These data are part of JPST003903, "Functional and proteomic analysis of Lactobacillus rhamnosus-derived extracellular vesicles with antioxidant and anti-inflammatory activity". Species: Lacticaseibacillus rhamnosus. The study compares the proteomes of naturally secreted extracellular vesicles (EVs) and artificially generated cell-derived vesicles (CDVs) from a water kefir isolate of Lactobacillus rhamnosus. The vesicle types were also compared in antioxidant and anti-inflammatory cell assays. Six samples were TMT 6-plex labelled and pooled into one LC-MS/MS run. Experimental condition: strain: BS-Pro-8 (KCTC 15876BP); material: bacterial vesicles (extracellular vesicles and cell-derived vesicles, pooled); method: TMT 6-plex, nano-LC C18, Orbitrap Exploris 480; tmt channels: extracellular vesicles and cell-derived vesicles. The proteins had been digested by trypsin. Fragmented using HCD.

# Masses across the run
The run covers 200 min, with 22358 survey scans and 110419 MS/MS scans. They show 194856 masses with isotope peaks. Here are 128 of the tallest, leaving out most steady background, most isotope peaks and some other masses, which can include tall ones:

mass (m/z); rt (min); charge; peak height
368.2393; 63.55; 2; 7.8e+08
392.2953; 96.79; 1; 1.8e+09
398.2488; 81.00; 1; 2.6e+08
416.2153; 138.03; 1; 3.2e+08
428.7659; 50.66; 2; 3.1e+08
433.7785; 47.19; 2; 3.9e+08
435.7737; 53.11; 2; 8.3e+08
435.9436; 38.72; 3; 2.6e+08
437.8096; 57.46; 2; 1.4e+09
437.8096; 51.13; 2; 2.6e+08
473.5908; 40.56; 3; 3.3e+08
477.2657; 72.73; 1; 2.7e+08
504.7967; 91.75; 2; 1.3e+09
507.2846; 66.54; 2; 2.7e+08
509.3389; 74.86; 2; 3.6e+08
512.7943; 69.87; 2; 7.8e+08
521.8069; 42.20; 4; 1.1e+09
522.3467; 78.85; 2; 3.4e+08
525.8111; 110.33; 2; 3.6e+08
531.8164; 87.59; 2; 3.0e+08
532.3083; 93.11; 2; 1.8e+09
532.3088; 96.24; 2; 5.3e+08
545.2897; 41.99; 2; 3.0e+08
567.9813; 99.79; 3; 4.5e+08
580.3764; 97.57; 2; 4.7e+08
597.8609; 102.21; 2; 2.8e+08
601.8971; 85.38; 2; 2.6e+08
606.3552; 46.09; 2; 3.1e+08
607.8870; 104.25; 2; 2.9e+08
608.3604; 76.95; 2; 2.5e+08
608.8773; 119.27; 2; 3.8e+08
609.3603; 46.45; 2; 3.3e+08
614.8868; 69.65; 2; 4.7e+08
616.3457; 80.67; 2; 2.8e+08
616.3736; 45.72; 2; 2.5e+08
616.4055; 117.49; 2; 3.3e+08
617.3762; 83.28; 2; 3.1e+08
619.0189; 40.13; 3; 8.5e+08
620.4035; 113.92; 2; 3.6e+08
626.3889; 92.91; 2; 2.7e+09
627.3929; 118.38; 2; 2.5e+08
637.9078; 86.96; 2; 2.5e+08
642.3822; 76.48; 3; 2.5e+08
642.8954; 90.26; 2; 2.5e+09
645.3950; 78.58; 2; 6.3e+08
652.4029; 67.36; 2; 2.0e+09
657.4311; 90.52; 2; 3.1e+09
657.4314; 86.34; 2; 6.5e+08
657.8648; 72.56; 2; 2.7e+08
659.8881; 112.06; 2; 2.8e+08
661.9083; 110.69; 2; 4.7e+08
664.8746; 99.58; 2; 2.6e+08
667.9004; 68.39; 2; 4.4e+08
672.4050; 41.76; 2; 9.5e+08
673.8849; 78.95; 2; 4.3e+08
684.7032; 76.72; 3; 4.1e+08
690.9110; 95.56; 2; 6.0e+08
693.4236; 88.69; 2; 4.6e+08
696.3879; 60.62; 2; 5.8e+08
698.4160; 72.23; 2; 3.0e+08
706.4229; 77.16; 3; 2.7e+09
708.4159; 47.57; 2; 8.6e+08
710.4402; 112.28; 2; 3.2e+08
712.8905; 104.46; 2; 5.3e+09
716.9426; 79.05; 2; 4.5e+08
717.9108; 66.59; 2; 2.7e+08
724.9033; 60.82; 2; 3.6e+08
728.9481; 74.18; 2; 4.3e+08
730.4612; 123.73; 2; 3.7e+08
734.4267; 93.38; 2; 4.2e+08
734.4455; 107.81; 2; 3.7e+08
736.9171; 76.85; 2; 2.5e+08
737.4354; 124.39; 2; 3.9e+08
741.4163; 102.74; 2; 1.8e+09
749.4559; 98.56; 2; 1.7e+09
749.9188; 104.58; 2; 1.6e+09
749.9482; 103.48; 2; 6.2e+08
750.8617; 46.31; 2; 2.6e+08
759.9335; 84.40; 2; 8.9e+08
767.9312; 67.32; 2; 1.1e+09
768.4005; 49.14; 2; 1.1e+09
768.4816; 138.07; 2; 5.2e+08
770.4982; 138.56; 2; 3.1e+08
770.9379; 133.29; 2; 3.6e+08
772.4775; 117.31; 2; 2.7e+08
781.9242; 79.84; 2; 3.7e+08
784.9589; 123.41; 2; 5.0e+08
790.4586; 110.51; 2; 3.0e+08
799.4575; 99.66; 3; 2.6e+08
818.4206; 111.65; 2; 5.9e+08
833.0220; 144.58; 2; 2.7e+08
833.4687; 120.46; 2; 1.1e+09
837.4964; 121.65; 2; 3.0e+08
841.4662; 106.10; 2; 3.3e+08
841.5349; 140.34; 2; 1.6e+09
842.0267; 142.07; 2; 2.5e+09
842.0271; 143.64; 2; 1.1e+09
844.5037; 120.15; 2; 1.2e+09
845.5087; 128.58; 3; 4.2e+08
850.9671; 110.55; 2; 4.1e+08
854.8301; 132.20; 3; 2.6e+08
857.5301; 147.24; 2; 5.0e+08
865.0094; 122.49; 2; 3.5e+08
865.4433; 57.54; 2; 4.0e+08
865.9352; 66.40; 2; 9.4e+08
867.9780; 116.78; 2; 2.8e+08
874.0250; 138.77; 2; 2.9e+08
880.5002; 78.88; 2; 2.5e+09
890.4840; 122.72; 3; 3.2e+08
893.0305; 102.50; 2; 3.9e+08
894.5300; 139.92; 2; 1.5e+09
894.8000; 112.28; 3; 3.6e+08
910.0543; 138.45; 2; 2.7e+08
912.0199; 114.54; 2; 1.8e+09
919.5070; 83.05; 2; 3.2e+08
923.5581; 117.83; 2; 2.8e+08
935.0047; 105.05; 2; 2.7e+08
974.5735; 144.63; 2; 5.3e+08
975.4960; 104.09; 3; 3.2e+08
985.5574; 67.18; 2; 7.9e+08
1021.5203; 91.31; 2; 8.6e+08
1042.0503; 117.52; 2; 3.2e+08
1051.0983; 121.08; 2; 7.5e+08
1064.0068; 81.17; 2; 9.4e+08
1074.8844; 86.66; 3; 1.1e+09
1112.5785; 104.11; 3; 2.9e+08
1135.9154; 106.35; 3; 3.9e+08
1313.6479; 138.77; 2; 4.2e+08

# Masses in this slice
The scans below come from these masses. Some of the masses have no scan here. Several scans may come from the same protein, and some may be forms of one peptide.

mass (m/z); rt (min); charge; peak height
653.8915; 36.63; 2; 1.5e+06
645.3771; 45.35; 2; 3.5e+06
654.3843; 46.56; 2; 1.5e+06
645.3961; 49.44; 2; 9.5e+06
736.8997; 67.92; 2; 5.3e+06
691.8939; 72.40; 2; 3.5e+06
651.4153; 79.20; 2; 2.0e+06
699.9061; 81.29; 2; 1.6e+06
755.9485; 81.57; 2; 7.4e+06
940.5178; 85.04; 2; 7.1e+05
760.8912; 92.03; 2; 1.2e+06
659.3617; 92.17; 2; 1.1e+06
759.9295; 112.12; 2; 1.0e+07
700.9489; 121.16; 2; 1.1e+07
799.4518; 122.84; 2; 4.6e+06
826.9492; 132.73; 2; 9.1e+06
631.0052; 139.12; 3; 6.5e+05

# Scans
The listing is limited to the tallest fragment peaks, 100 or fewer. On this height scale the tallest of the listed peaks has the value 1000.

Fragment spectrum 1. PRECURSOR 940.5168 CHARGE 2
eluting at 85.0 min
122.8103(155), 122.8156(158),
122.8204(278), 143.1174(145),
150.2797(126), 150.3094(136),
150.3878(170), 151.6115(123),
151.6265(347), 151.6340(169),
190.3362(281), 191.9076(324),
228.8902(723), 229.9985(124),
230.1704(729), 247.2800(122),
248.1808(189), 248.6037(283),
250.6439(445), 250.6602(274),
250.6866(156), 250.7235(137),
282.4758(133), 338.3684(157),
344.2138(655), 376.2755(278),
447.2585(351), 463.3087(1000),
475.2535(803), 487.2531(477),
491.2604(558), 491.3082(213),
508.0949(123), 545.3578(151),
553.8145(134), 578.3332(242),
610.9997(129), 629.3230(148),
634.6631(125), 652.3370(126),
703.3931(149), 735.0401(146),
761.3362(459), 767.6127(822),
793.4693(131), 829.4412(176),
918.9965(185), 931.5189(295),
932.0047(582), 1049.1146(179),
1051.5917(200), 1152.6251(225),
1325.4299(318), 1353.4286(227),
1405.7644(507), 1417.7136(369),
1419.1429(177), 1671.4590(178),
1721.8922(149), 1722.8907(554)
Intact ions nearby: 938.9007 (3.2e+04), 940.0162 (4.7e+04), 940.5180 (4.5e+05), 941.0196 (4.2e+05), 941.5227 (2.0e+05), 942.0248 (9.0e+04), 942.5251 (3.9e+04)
Explained peaks: [(376.2755, "y(1) +K(tmt)"), (463.3087, "y(2) +S"), (578.3332, "y(3) +D"), (1051.5917, "y(8)"), (1152.6251, "y(9) +T"), (1405.7644, "y(12) +PGV"), (703.3931, "y(12)++"), (344.2138, "b(1) +(tmt)-N"), (475.2535, "b(2) +M"), (629.3230, "b(4) +PG"), (829.4412, "b(6) +VT"), (1417.7136, "b(12)"), (447.2585, "a(2)"), (931.5189, "prec-H2O++"), (932.0047, "prec-NH3++"), (230.1704, "whole tag")]
Suggested sequence: (tmt)-NMPGVTGTTTIDSK(tmt) - 99%

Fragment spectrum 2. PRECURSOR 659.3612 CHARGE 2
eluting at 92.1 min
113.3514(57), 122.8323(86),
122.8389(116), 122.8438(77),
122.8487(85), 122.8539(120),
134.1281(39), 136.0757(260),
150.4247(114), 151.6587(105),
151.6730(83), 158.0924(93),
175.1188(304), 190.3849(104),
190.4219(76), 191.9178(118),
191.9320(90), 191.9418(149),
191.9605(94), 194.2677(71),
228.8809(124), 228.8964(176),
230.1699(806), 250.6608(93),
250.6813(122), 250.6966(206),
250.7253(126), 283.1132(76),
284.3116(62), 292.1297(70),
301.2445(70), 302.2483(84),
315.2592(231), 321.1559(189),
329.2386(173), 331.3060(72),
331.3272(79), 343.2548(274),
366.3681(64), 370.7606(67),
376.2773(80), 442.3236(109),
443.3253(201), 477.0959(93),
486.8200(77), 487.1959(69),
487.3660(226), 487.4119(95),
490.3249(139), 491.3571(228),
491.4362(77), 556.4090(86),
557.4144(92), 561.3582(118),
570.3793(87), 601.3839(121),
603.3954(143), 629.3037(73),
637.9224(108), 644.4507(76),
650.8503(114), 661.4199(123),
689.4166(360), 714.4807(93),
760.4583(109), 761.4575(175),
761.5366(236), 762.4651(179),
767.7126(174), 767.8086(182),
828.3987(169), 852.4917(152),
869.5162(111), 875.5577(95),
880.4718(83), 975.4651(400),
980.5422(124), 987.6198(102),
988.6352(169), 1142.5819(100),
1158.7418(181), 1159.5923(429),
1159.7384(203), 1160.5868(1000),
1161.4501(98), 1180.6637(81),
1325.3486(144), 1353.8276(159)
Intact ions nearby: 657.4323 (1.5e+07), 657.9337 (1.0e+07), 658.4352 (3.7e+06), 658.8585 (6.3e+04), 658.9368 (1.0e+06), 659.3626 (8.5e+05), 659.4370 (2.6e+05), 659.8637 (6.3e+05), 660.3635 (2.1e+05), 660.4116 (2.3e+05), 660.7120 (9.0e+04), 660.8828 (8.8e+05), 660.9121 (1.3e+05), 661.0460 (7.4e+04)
Explained peaks: [(175.1188, "y(1) +R"), (629.3037, "y(4) +YQY"), (828.3987, "y(6) +AQ"), (975.4651, "y(7) +F"), (343.2548, "b(1) +(tmt)-I"), (490.3249, "b(2) +F"), (561.3582, "b(3) +A"), (689.4166, "b(4) +Q"), (852.4917, "b(5) +Y"), (980.5422, "b(6) +Q"), (158.0924, "y(1)-NH3"), (321.1559, "y(2)-NH3"), (315.2592, "a(1)"), (661.4199, "a(4)"), (650.8503, "prec-NH3++"), (136.0757, "immonium Y"), (230.1699, "whole tag")]
Suggested sequence: (tmt)-IFAQYQYR - 99%

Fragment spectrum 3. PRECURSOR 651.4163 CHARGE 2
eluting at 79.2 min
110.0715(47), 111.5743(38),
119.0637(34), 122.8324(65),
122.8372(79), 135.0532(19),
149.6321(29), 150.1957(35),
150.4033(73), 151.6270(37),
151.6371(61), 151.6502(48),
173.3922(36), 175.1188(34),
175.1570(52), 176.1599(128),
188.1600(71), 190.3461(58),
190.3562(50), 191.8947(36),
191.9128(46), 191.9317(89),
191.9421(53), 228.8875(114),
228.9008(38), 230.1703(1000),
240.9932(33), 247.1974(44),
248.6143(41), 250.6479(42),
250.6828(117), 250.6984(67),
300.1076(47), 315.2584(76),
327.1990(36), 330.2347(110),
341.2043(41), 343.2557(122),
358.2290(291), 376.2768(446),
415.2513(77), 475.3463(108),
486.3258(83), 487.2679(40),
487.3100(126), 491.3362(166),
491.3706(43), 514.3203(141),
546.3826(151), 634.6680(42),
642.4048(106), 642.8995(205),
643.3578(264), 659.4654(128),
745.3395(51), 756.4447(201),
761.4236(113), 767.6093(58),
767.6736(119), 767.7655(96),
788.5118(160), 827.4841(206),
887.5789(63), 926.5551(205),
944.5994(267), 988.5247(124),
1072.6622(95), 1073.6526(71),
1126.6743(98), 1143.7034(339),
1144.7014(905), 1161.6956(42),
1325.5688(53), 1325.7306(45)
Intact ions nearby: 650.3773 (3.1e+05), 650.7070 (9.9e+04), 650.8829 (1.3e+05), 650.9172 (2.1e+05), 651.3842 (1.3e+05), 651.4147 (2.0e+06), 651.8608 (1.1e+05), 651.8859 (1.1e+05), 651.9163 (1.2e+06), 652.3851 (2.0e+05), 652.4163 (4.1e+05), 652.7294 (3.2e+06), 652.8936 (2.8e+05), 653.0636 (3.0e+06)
Explained peaks: [(376.2768, "y(1) +K(tmt)"), (475.3463, "y(2) +V"), (546.3826, "y(3) +A"), (659.4654, "y(4) +L"), (330.2347, "y(4)++"), (788.5118, "y(5) +E"), (887.5789, "y(6) +V"), (944.5994, "y(7) +G"), (358.2290, "b(1) +(tmt)-Q"), (415.2513, "b(2) +G"), (514.3203, "b(3) +V"), (643.3578, "b(4) +E"), (756.4447, "b(5) +L"), (827.4841, "b(6) +A"), (926.5551, "b(7) +V"), (486.3258, "a(3)"), (642.4048, "prec-H2O++"), (642.8995, "prec-NH3++"), (230.1703, "whole tag")]
Suggested sequence: (tmt)-QGVELAVK(tmt) - 99%

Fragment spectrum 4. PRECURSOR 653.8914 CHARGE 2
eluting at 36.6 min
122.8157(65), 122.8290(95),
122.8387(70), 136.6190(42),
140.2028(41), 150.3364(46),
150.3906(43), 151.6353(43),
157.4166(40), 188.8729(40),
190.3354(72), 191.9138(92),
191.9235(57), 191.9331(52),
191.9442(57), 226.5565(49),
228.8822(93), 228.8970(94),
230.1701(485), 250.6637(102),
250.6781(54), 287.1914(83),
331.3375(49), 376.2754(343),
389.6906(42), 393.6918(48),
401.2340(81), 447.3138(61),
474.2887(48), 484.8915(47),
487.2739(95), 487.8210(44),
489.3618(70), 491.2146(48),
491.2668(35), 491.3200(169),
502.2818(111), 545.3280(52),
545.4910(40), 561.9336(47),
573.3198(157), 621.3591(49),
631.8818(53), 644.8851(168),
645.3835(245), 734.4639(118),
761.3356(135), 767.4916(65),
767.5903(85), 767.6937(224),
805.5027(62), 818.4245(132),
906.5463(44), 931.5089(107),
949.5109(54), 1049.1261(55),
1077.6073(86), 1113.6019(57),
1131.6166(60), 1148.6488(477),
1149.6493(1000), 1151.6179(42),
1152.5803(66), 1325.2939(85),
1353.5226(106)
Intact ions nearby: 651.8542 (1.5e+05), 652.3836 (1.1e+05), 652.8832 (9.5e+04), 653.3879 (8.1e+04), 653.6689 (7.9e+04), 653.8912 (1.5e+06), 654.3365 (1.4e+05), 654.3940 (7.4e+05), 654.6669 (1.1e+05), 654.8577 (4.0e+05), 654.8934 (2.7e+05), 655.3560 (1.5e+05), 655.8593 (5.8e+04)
Explained peaks: [(376.2754, "y(1) +K(tmt)"), (489.3618, "y(2) +I"), (734.4639, "y(5) +GST"), (805.5027, "y(6) +A"), (906.5463, "y(7) +T"), (287.1914, "b(1) +(tmt)-G"), (401.2340, "b(2) +N"), (502.2818, "b(3) +T"), (573.3198, "b(4) +A"), (818.4245, "b(7) +GST"), (931.5089, "b(8) +I"), (474.2887, "a(3)"), (545.3280, "a(4)"), (644.8851, "prec-H2O++"), (645.3835, "prec-NH3++"), (230.1701, "whole tag")]
Suggested sequence: (tmt)-GNTAGSTIK(tmt) - 99%

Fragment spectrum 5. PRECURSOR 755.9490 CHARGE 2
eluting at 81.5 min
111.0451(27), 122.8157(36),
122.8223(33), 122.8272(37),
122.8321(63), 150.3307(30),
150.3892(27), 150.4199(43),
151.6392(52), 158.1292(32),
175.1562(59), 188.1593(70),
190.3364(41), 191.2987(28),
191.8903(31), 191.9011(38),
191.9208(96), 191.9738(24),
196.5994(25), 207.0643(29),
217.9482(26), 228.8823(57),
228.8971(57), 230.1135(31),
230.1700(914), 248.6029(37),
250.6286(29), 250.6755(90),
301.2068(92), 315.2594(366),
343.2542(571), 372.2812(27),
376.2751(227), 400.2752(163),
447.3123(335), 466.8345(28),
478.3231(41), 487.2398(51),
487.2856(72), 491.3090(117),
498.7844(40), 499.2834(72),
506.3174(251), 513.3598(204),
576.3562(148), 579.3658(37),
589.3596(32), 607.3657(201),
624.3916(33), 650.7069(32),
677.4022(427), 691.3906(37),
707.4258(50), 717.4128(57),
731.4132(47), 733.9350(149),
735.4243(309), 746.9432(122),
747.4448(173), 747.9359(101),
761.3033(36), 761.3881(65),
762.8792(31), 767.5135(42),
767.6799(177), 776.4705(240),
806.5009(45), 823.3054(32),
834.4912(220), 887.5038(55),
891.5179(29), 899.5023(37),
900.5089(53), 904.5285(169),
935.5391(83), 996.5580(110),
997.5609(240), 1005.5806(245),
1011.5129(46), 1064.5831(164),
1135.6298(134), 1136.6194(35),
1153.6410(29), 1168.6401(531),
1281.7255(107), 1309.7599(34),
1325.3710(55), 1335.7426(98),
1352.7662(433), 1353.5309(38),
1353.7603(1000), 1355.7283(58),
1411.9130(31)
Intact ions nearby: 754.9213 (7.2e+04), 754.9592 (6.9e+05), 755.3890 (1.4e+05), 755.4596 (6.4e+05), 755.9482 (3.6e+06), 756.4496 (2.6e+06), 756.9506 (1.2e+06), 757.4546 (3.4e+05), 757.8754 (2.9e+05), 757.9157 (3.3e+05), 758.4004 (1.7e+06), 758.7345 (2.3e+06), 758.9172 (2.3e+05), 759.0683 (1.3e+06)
Explained peaks: [(376.2751, "y(1) +K(tmt)"), (447.3123, "y(2) +A"), (576.3562, "y(3) +E"), (677.4022, "y(4) +T"), (776.4705, "y(5) +V"), (904.5285, "y(6) +Q"), (1005.5806, "y(7) +T"), (1168.6401, "y(8) +Y"), (343.2542, "b(1) +(tmt)-I"), (506.3174, "b(2) +Y"), (607.3657, "b(3) +T"), (735.4243, "b(4) +Q"), (834.4912, "b(5) +V"), (935.5391, "b(6) +T"), (1064.5831, "b(7) +E"), (887.5038, "y(6)-NH3"), (589.3596, "b(3)-H2O"), (717.4128, "b(4)-H2O"), (315.2594, "a(1)"), (478.3231, "a(2)"), (579.3658, "a(3)"), (707.4258, "a(4)"), (806.5009, "a(5)"), (746.9432, "prec-H2O++"), (230.1135, "internal-TQ"), (230.1700, "whole tag"), (747.4448, "prec-H2O++ M+1")]
Suggested sequence: (tmt)-IYTQVTEAK(tmt) - 99%

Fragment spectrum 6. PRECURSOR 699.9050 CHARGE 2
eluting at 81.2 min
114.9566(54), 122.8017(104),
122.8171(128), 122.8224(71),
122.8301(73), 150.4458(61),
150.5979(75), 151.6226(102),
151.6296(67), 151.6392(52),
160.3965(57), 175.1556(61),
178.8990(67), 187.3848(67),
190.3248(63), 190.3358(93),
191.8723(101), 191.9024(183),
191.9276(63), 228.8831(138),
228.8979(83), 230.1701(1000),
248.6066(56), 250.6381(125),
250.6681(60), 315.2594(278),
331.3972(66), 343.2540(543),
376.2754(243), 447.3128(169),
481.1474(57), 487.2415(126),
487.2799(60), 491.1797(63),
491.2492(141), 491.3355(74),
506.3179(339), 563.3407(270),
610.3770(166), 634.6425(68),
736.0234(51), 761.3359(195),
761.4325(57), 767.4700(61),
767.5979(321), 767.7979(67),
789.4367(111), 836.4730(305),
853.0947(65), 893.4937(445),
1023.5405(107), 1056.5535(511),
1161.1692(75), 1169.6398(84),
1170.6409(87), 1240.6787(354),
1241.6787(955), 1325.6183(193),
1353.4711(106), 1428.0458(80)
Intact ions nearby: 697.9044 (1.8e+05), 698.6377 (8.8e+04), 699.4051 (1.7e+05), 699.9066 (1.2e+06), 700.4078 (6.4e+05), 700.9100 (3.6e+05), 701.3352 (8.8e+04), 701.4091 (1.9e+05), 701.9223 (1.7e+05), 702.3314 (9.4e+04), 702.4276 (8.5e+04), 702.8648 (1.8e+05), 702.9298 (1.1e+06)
Explained peaks: [(376.2754, "y(1) +K(tmt)"), (447.3128, "y(2) +A"), (610.3770, "y(3) +Y"), (836.4730, "y(5) +PE"), (893.4937, "y(6) +G"), (1056.5535, "y(7) +Y"), (343.2540, "b(1) +(tmt)-L"), (506.3179, "b(2) +Y"), (563.3407, "b(3) +G"), (789.4367, "b(5) +PE"), (1023.5405, "b(7) +YA"), (315.2594, "a(1)"), (230.1701, "whole tag")]
Suggested sequence: (tmt)-LYGPEYAK(tmt) - 99%

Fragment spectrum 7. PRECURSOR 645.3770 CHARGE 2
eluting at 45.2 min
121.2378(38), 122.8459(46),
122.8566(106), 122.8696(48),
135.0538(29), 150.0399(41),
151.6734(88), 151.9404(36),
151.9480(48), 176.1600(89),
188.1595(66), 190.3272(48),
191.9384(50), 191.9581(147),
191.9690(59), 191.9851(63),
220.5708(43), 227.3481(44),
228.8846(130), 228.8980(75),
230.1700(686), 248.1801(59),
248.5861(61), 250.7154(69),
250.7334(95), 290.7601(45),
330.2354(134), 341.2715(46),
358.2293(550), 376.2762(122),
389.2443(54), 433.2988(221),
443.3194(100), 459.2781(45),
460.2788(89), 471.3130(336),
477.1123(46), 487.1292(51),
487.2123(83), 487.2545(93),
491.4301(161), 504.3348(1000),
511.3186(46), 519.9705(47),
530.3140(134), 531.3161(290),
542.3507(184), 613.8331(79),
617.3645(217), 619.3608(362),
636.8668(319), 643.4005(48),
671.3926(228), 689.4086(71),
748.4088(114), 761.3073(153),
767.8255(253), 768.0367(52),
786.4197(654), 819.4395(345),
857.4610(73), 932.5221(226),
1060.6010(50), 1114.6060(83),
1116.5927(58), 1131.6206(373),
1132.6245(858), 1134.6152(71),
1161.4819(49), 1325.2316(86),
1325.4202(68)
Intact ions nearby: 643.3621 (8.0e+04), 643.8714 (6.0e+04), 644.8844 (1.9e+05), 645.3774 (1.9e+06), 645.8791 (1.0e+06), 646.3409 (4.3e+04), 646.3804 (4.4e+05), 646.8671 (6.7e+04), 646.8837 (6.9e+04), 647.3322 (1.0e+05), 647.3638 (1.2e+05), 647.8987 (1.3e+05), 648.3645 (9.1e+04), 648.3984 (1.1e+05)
Explained peaks: [(376.2762, "y(1) +K(tmt)"), (504.3348, "y(2) +Q"), (619.3608, "y(3) +D"), (748.4088, "y(4) +E"), (932.5221, "y(6) +AI"), (358.2293, "b(1) +(tmt)-Q"), (542.3507, "b(3) +AI"), (671.3926, "b(4) +E"), (786.4197, "b(5) +D"), (330.2354, "a(1)"), (643.4005, "a(4)"), (636.8668, "prec-NH3++"), (230.1700, "whole tag")]
Suggested sequence: (tmt)-QAIEDQK(tmt) - 40%; alternatively (tmt)-QIAEDQK(tmt) - 25%
Two adjacent residues could be the other way round.

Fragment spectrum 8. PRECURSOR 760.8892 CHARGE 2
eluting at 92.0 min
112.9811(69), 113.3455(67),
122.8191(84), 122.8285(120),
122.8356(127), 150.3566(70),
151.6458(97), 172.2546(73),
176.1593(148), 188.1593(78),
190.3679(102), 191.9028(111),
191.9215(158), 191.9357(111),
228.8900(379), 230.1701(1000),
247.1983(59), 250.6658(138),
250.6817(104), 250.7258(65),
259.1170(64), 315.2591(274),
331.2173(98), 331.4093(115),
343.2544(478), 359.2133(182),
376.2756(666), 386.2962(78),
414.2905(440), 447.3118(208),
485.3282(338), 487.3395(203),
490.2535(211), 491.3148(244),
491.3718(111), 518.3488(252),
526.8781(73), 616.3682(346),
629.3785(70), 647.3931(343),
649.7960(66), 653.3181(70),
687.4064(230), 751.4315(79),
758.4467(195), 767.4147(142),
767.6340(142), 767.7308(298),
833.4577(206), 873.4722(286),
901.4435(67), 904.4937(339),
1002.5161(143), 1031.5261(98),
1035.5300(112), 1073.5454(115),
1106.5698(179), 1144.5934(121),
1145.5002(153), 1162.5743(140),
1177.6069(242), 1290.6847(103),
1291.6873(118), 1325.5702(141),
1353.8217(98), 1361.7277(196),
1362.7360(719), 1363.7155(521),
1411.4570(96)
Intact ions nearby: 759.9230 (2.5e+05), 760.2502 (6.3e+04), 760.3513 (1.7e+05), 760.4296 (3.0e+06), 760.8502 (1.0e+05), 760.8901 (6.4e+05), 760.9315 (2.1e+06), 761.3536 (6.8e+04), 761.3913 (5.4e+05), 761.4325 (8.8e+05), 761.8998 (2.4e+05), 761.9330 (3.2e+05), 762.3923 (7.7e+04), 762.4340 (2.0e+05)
Explained peaks: [(376.2756, "y(1) +K(tmt)"), (767.4147, "y(4) +FED"), (1031.5261, "y(6) +YT"), (1162.5743, "y(7) +M"), (359.2133, "b(1) +(tmt)-E"), (490.2535, "b(2) +M"), (653.3181, "b(3) +Y"), (1145.5002, "b(7)"), (331.2173, "a(1)"), (230.1701, "whole tag")]
Suggested sequence: (tmt)-EMYTFEDK(tmt) - 90%
Probable second peptide in the scan: (tmt)-LAAMAADEAAK(tmt)/2 at m/z 760.43, with b(2) 414.2905, y(2) 447.3118, b(3) 485.3282, y(3) 518.3488, b(4) 616.3682, y(4) 647.3931, b(5) 687.4064, b(6) 758.4467, y(6) 833.4577, b(7) 873.4722, y(7) 904.4937, b(8) 1002.5161, y(8) 1035.5300, b(9) 1073.5454, y(9) 1106.5698, b(10) 1144.5934, y(10) 1177.6069

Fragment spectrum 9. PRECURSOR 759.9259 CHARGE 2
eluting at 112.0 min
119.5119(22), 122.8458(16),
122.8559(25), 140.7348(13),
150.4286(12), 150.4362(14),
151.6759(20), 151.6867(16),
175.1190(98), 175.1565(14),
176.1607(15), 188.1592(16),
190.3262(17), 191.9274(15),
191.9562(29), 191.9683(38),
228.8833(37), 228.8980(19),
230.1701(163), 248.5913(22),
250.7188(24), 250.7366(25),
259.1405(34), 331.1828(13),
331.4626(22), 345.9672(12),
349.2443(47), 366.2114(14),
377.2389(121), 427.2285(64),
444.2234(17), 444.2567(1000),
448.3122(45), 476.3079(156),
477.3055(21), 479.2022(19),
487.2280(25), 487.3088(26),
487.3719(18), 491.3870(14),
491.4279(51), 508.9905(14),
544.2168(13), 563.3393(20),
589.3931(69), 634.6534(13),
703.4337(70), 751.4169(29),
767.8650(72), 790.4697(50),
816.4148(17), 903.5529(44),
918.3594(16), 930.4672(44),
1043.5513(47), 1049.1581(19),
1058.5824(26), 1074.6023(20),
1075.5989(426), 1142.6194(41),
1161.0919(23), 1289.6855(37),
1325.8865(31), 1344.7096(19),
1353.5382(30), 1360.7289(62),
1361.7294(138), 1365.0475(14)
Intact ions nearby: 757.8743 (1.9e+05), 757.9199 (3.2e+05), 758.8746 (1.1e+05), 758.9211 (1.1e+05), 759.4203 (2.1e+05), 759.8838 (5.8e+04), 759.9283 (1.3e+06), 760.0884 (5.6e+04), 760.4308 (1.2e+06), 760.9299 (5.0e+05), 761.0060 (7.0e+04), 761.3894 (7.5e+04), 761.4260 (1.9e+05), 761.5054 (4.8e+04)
Explained peaks: [(175.1190, "y(1) +R"), (444.2567, "y(4) +PAT"), (816.4148, "y(8)"), (930.4672, "y(9) +N"), (1043.5513, "y(10) +I"), (1142.6194, "y(11) +V"), (377.2389, "b(1) +(tmt)-F"), (476.3079, "b(2) +V"), (589.3931, "b(3) +I"), (703.4337, "b(4) +N"), (790.4697, "b(5) +S"), (903.5529, "b(6) +L"), (1075.5989, "b(8) +GD"), (259.1405, "y(2)-NH3"), (427.2285, "y(4)-NH3"), (1058.5824, "b(8)-NH3"), (349.2443, "a(1)"), (448.3122, "a(2)"), (751.4169, "prec-NH3++"), (230.1701, "whole tag")]
Suggested sequence: (tmt)-FVINSLGDPATR - 99%

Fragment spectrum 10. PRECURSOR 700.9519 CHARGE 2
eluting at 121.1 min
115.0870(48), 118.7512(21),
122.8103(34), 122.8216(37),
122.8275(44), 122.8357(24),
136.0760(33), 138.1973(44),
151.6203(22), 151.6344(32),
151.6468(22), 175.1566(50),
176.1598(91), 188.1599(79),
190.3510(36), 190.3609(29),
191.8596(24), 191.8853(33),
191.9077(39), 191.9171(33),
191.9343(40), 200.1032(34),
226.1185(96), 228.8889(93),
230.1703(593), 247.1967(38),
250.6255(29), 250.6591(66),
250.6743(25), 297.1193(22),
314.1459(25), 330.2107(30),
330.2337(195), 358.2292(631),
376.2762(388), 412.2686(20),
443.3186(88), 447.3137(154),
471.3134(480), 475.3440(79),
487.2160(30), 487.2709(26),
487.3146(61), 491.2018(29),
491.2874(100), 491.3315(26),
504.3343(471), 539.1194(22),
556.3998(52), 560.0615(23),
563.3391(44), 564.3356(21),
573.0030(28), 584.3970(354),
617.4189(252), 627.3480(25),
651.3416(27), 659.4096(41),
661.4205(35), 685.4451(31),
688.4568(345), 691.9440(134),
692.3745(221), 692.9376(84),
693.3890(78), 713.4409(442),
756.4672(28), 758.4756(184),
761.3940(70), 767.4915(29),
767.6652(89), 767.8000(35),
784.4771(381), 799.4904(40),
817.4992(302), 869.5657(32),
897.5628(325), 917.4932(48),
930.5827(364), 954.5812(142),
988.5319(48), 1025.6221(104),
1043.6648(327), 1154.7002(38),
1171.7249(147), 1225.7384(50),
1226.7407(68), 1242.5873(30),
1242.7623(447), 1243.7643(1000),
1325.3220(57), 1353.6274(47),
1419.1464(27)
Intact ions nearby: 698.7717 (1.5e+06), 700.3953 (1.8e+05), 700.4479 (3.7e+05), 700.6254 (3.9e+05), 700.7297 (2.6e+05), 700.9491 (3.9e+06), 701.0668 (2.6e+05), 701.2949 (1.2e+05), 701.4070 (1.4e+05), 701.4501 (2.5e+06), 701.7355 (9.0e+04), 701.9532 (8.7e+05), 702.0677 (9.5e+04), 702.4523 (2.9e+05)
Explained peaks: [(376.2762, "y(1) +K(tmt)"), (447.3137, "y(2) +A"), (504.3343, "y(3) +G"), (617.4189, "y(4) +L"), (688.4568, "y(5) +A"), (817.4992, "y(6) +E"), (930.5827, "y(7) +L"), (1043.6648, "y(8) +L"), (358.2292, "b(1) +(tmt)-Q"), (471.3134, "b(2) +L"), (584.3970, "b(3) +L"), (713.4409, "b(4) +E"), (784.4771, "b(5) +A"), (897.5628, "b(6) +L"), (954.5812, "b(7) +G"), (1025.6221, "b(8) +A"), (799.4904, "y(6)-H2O"), (330.2337, "a(1)"), (443.3186, "a(2)"), (556.3998, "a(3)"), (685.4451, "a(4)"), (869.5657, "a(6)"), (691.9440, "prec-H2O++"), (230.1703, "whole tag")]
Suggested sequence: (tmt)-QLLEALGAK(tmt) - 99%
Probable second peptide in the scan: (tmt)-VYAEPQAQNIPWVK(tmt)/3 at m/z 701.07, with y(2) 475.3440, b(3) 563.3391, y(3) 661.4205, y(4) 758.4756, b(6) 917.4932, b(7) 988.5319

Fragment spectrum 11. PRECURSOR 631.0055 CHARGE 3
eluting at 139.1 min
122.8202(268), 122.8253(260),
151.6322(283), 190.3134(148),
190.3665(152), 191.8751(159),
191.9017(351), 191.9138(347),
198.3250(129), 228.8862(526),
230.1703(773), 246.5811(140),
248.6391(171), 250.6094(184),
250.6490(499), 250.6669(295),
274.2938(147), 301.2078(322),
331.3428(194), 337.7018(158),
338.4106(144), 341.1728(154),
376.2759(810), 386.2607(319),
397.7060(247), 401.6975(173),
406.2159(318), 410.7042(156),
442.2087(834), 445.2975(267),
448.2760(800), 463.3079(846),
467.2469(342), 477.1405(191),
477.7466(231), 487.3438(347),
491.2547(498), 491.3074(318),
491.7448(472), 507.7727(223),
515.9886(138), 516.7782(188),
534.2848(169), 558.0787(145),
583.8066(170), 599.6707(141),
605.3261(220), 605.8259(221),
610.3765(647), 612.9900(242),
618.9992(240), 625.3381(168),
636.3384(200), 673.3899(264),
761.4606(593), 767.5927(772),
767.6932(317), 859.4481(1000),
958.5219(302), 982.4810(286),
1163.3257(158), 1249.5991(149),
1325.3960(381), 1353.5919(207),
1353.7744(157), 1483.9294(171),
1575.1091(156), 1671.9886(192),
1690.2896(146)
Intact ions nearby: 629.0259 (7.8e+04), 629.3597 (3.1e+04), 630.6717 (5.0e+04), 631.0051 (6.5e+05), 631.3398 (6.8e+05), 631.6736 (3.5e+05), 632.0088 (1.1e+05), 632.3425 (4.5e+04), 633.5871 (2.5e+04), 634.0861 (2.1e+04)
Explained peaks: [(376.2759, "y(1) +K(tmt)"), (463.3079, "y(2) +S"), (610.3765, "y(3) +F"), (410.7042, "y(5)++ +AD(al)"), (467.2469, "y(6)++ +L"), (516.7782, "y(7)++ +V"), (301.2078, "b(1) +(tmt)-A"), (448.2760, "b(2) +F"), (673.3899, "b(4) +PQ"), (859.4481, "b(6) +AD"), (958.5219, "b(7) +V"), (445.2975, "y(2)-H2O"), (401.6975, "y(5)-H2O++"), (507.7727, "y(7)-H2O++"), (230.1703, "whole tag")]
Suggested sequence: (tmt)-AFPQADVLADFSK(tmt) + an aluminium ion in place of three protons (+23.958 Da) (site open) - 90%

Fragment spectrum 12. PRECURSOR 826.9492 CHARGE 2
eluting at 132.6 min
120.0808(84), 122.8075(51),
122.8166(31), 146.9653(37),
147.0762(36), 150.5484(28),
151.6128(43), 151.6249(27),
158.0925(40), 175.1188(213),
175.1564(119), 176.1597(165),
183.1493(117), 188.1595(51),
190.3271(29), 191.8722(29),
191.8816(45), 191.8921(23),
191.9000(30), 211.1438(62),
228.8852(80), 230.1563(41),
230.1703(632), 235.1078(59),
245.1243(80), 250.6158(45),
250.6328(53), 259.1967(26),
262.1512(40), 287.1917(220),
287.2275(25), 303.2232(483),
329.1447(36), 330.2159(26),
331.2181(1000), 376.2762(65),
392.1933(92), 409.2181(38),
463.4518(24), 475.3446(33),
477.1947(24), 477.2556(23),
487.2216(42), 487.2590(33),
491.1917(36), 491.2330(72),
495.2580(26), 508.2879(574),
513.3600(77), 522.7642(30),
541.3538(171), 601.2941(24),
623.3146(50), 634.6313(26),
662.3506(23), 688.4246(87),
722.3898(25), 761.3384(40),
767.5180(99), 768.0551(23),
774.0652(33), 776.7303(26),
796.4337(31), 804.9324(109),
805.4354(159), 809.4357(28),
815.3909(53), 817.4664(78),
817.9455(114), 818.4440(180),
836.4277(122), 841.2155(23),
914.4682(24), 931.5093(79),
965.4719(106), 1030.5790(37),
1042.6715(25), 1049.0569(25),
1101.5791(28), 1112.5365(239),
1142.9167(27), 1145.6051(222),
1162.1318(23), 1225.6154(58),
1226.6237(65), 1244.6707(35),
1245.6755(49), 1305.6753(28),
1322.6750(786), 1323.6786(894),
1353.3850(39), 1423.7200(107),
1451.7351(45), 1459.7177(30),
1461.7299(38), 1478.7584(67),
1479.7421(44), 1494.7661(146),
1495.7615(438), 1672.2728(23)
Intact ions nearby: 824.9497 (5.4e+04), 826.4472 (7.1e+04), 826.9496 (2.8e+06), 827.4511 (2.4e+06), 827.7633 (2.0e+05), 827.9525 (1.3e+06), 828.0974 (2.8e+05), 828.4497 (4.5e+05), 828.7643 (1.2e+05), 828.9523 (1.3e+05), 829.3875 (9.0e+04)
Explained peaks: [(175.1188, "y(1) +R"), (262.1512, "y(2) +S"), (409.2181, "y(3) +F"), (508.2879, "y(4) +V"), (623.3146, "y(5) +D"), (722.3898, "y(6) +V"), (836.4277, "y(7) +N"), (965.4719, "y(8) +E"), (1112.5365, "y(9) +F"), (1225.6154, "y(10) +I"), (1322.6750, "y(11) +P"), (331.2181, "b(1) +(tmt)-T"), (541.3538, "b(3) +PI"), (688.4246, "b(4) +F"), (817.4664, "b(5) +E"), (931.5093, "b(6) +N"), (1030.5790, "b(7) +V"), (1145.6051, "b(8) +D"), (1244.6707, "b(9) +V"), (158.0925, "y(1)-NH3"), (245.1243, "y(2)-NH3"), (392.1933, "y(3)-NH3"), (303.2232, "a(1)"), (513.3600, "a(3)"), (817.9455, "prec-H2O++"), (183.1493, "internal-PI-CO"), (211.1438, "internal-PI"), (235.1078, "internal-FS"), (329.1447, "internal-NVD"), (487.2590, "internal-PIFE"), (601.2941, "internal-PIFEN"), (120.0808, "immonium F"), (230.1703, "whole tag"), (818.4440, "prec-H2O++ M+1"), (1226.6237, "y(10) M+1"), (1245.6755, "b(9) M+1"), (1323.6786, "y(11) M+1")]
Suggested sequence: (tmt)-TPIFENVDVFSR - 99%

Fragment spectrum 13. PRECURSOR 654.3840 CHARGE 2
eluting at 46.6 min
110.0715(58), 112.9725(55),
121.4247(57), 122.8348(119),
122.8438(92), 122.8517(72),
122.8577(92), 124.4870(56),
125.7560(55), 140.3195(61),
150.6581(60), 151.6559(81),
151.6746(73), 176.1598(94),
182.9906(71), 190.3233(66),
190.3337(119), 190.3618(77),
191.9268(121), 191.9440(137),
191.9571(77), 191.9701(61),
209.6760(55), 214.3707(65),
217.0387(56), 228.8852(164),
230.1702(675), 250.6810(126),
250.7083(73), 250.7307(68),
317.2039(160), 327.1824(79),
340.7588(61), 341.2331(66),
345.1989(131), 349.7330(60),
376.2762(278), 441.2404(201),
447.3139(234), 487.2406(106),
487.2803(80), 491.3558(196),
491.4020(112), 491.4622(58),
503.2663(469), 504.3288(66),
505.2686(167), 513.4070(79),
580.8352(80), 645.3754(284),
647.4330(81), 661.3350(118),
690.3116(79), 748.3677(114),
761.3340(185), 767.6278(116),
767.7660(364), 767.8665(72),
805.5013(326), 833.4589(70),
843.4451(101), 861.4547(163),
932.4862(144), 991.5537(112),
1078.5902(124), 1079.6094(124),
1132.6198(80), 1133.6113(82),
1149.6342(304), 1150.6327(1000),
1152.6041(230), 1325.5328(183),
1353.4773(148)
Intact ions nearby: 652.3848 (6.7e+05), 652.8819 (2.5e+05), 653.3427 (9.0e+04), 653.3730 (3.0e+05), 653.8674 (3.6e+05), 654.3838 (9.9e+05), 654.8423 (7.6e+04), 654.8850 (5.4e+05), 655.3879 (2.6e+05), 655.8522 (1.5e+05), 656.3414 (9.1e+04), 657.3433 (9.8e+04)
Explained peaks: [(376.2762, "y(1) +K(tmt)"), (447.3139, "y(2) +A"), (647.4330, "y(4) +SI"), (805.5013, "y(6) +SA"), (991.5537, "y(8) +AD"), (317.2039, "b(1) +(tmt)-S"), (503.2663, "b(3) +AD"), (661.3350, "b(5) +SA"), (748.3677, "b(6) +S"), (861.4547, "b(7) +I"), (932.4862, "b(8) +A"), (487.2803, "y(8)-H2O++"), (843.4451, "b(7)-H2O"), (833.4589, "a(7)"), (645.3754, "prec-H2O++"), (230.1702, "whole tag")]
Suggested sequence: (tmt)-SADSASIAK(tmt) - 99%

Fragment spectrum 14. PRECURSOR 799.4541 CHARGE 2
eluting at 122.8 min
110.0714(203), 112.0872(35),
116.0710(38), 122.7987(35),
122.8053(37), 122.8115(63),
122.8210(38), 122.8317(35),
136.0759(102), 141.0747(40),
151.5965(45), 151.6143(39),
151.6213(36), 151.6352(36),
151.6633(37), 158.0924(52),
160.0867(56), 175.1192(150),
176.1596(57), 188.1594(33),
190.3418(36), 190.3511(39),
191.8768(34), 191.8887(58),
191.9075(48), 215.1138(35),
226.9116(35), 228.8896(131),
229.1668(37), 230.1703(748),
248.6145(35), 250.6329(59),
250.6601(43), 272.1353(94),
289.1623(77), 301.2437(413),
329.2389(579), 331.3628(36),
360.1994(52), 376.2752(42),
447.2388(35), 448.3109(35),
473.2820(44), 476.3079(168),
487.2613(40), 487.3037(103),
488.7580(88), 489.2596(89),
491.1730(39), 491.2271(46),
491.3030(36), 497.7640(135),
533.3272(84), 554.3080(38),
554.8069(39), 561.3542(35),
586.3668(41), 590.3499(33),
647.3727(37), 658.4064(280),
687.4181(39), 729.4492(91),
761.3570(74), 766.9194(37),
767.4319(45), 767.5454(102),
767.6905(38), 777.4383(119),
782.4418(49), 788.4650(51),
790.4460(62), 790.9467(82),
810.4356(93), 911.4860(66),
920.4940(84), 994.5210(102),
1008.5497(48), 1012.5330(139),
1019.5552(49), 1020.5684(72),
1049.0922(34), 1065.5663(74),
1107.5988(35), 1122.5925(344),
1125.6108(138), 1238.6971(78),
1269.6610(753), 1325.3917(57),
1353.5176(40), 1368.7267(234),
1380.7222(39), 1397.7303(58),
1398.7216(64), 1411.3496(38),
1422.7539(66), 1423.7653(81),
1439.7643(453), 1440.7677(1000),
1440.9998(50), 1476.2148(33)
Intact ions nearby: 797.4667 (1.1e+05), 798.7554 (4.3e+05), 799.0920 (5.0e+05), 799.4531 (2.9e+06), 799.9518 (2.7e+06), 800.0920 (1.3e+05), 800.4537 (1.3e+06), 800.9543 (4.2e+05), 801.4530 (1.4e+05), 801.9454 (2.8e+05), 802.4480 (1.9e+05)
Explained peaks: [(175.1192, "y(1) +R"), (289.1623, "y(3) +GG"), (360.1994, "y(4) +A"), (473.2820, "y(5) +L"), (586.3668, "y(6) +I"), (687.4181, "y(7) +T"), (788.4650, "y(8) +T"), (1008.5497, "y(10) +GY"), (1065.5663, "y(11) +G"), (1122.5925, "y(12) +G"), (1269.6610, "y(13) +F"), (329.2389, "b(1) +(tmt)-V"), (476.3079, "b(2) +F"), (533.3272, "b(3) +G"), (590.3499, "b(4) +G"), (647.3727, "b(5) +G"), (810.4356, "b(6) +Y"), (911.4860, "b(7) +T"), (1012.5330, "b(8) +T"), (1125.6108, "b(9) +I"), (1238.6971, "b(10) +L"), (158.0924, "y(1)-NH3"), (215.1138, "y(2)-NH3"), (272.1353, "y(3)-NH3"), (994.5210, "b(8)-H2O"), (1107.5988, "b(9)-H2O"), (301.2437, "a(1)"), (448.3109, "a(2)"), (782.4418, "a(6)"), (790.4460, "prec-H2O++"), (112.0872, "immonium R-NH3"), (136.0759, "immonium Y"), (230.1703, "whole tag"), (790.9467, "prec-H2O++ M+1")]
Suggested sequence: (tmt)-VFGGGYTTILAGGR - 99%

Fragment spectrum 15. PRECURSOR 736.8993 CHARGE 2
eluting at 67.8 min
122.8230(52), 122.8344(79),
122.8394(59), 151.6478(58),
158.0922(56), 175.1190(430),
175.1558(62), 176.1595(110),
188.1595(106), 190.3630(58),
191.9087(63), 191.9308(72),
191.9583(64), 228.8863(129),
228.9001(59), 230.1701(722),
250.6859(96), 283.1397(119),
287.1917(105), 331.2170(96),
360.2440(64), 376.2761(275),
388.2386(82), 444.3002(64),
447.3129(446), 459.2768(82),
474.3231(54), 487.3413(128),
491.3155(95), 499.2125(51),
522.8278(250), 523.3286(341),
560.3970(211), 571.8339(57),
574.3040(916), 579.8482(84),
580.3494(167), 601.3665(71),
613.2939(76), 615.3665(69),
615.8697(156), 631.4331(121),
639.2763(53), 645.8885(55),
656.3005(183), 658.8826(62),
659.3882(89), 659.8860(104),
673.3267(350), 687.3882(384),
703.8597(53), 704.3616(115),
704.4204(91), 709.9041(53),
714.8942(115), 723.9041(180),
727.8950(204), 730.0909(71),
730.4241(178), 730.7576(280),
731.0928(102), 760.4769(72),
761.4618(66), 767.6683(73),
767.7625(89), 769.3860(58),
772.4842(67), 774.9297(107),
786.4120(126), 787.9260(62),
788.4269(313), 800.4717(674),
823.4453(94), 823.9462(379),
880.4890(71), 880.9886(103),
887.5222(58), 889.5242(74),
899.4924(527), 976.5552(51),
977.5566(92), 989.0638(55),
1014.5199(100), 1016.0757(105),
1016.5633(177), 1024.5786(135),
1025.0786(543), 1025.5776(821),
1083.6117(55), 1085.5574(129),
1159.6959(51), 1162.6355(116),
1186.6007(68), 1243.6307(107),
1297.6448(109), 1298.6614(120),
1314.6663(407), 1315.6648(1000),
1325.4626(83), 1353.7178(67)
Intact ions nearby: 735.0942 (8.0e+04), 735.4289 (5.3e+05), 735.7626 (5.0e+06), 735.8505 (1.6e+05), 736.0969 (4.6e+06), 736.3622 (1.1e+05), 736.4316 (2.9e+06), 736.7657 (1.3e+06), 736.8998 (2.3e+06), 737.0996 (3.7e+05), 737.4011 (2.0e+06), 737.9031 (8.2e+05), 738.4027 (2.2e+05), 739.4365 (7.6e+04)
Explained peaks: [(175.1190, "y(1) +R"), (673.3267, "y(6)"), (786.4120, "y(7) +L"), (899.4924, "y(8) +I"), (1014.5199, "y(9) +D"), (1085.5574, "y(10) +A"), (1186.6007, "y(11) +T"), (287.1917, "b(1) +(tmt)-G"), (388.2386, "b(2) +T"), (459.2768, "b(3) +A"), (574.3040, "b(4) +D"), (687.3882, "b(5) +I"), (800.4717, "b(6) +L"), (158.0922, "y(1)-NH3"), (656.3005, "y(6)-NH3"), (769.3860, "y(7)-NH3"), (360.2440, "a(2)"), (659.3882, "a(5)"), (727.8950, "prec-H2O++"), (283.1397, "internal-PGQ"), (499.2125, "internal-PGQSE"), (230.1701, "whole tag")]
Suggested sequence: (tmt)-GTADILPGQSER - 99%
Probable second peptide in the scan: (tmt)-TLK(tmt)QDNASEEAIAK(tmt)/3 at m/z 735.76, with y(1) 376.2761, b(2) 444.3002, y(2) 447.3129, y(3) 560.3970, y(4) 631.4331, y(5) 760.4769, y(6) 889.5242, y(7) 976.5552

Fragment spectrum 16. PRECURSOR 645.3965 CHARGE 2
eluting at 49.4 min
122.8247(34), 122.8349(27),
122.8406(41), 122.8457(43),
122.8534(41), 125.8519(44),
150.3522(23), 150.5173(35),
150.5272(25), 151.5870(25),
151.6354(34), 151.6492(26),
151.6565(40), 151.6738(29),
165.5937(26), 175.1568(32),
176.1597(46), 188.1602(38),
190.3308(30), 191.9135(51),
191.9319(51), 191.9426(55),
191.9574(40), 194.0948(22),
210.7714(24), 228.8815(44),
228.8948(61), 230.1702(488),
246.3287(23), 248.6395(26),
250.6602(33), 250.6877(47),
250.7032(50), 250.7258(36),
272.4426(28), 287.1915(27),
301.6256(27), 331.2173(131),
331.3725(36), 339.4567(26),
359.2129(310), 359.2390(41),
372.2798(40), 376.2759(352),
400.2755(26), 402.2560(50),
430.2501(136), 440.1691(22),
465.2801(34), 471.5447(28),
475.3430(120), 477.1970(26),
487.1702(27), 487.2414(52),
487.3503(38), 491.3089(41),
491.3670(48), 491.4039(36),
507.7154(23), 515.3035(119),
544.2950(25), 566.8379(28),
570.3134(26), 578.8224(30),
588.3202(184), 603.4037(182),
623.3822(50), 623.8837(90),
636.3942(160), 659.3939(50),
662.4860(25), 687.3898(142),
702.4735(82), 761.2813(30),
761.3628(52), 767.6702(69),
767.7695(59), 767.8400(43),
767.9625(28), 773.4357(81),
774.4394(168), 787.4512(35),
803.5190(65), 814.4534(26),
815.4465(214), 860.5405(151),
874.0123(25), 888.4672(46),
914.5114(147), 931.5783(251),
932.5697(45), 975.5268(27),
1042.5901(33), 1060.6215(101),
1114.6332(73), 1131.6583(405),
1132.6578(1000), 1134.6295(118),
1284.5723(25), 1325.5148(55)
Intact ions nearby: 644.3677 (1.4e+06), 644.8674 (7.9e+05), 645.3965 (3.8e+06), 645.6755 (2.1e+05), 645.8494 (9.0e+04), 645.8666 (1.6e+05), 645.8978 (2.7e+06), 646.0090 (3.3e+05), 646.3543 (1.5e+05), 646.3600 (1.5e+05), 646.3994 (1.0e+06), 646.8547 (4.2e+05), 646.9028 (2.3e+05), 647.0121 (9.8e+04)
Explained peaks: [(376.2759, "y(1) +K(tmt)"), (475.3430, "y(2) +V"), (603.4037, "y(3) +Q"), (702.4735, "y(4) +V"), (803.5190, "y(5) +T"), (860.5405, "y(6) +G"), (931.5783, "y(7) +A"), (359.2129, "b(1) +(tmt)-E"), (430.2501, "b(2) +A"), (588.3202, "b(4) +GT"), (687.3898, "b(5) +V"), (815.4465, "b(6) +Q"), (914.5114, "b(7) +V"), (570.3134, "b(4)-H2O"), (331.2173, "a(1)"), (659.3939, "a(5)"), (787.4512, "a(6)"), (636.3942, "prec-H2O++"), (230.1702, "whole tag")]
Suggested sequence: (tmt)-EAGTVQVK(tmt) - 99%

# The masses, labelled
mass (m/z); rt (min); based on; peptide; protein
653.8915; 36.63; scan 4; (tmt)-GNTAGSTIK(tmt); Branched-chain amino acid ABC transporter substrate-binding protein (A0A5P5Z8P4)
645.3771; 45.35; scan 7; (tmt)-QAIEDQK(tmt) (only a guess); Branched-chain amino acid ABC transporter substrate-binding protein (A0A5P5Z8P4), if the peptide is right
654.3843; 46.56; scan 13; (tmt)-SADSASIAK(tmt); Branched-chain amino acid ABC transporter substrate-binding protein (A0A5P5Z8P4)
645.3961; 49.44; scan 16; (tmt)-EAGTVQVK(tmt); hisS
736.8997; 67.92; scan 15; (tmt)-GTADILPGQSER; hisS
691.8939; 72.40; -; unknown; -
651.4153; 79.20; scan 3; (tmt)-QGVELAVK(tmt); Branched-chain amino acid ABC transporter substrate-binding protein (A0A5P5Z8P4)
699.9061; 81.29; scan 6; (tmt)-LYGPEYAK(tmt); hisS
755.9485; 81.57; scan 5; (tmt)-IYTQVTEAK(tmt); hisS
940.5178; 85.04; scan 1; (tmt)-NMPGVTGTTTIDSK(tmt); Branched-chain amino acid ABC transporter substrate-binding protein (A0A5P5Z8P4)
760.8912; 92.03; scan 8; (tmt)-EMYTFEDK(tmt); hisS
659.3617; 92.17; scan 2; (tmt)-IFAQYQYR; hisS
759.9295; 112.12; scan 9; (tmt)-FVINSLGDPATR; hisS
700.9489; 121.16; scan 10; (tmt)-QLLEALGAK(tmt); hisS
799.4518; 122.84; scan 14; (tmt)-VFGGGYTTILAGGR; hisS
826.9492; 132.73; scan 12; (tmt)-TPIFENVDVFSR; hisS
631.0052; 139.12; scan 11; (tmt)-AFPQADVLADFSK(tmt) plus an aluminium ion in place of three protons (+23.958 Da), site not determined; hisS

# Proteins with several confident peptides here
- Scans 1, 3, 4 and 13: 4 peptides of Branched-chain amino acid ABC transporter substrate-binding protein (BWR10_01500, A0A5P5Z8P4). These scans cover residues 34-42, 62-69, 345-353 and 360-373 of its 397 residues. Scan 7 may belong here too.
- Scans 2, 5, 6, 8, 9, 10, 11, 12, 14, 15 and 16: 11 peptides of Histidine--tRNA ligase (hisS, A0A249DEU9). These scans cover residues 8-19, 30-37, 41-52, 64-71, 95-102, 151-159, 163-174, 277-290, 390-397 and 406-427 of its 427 residues.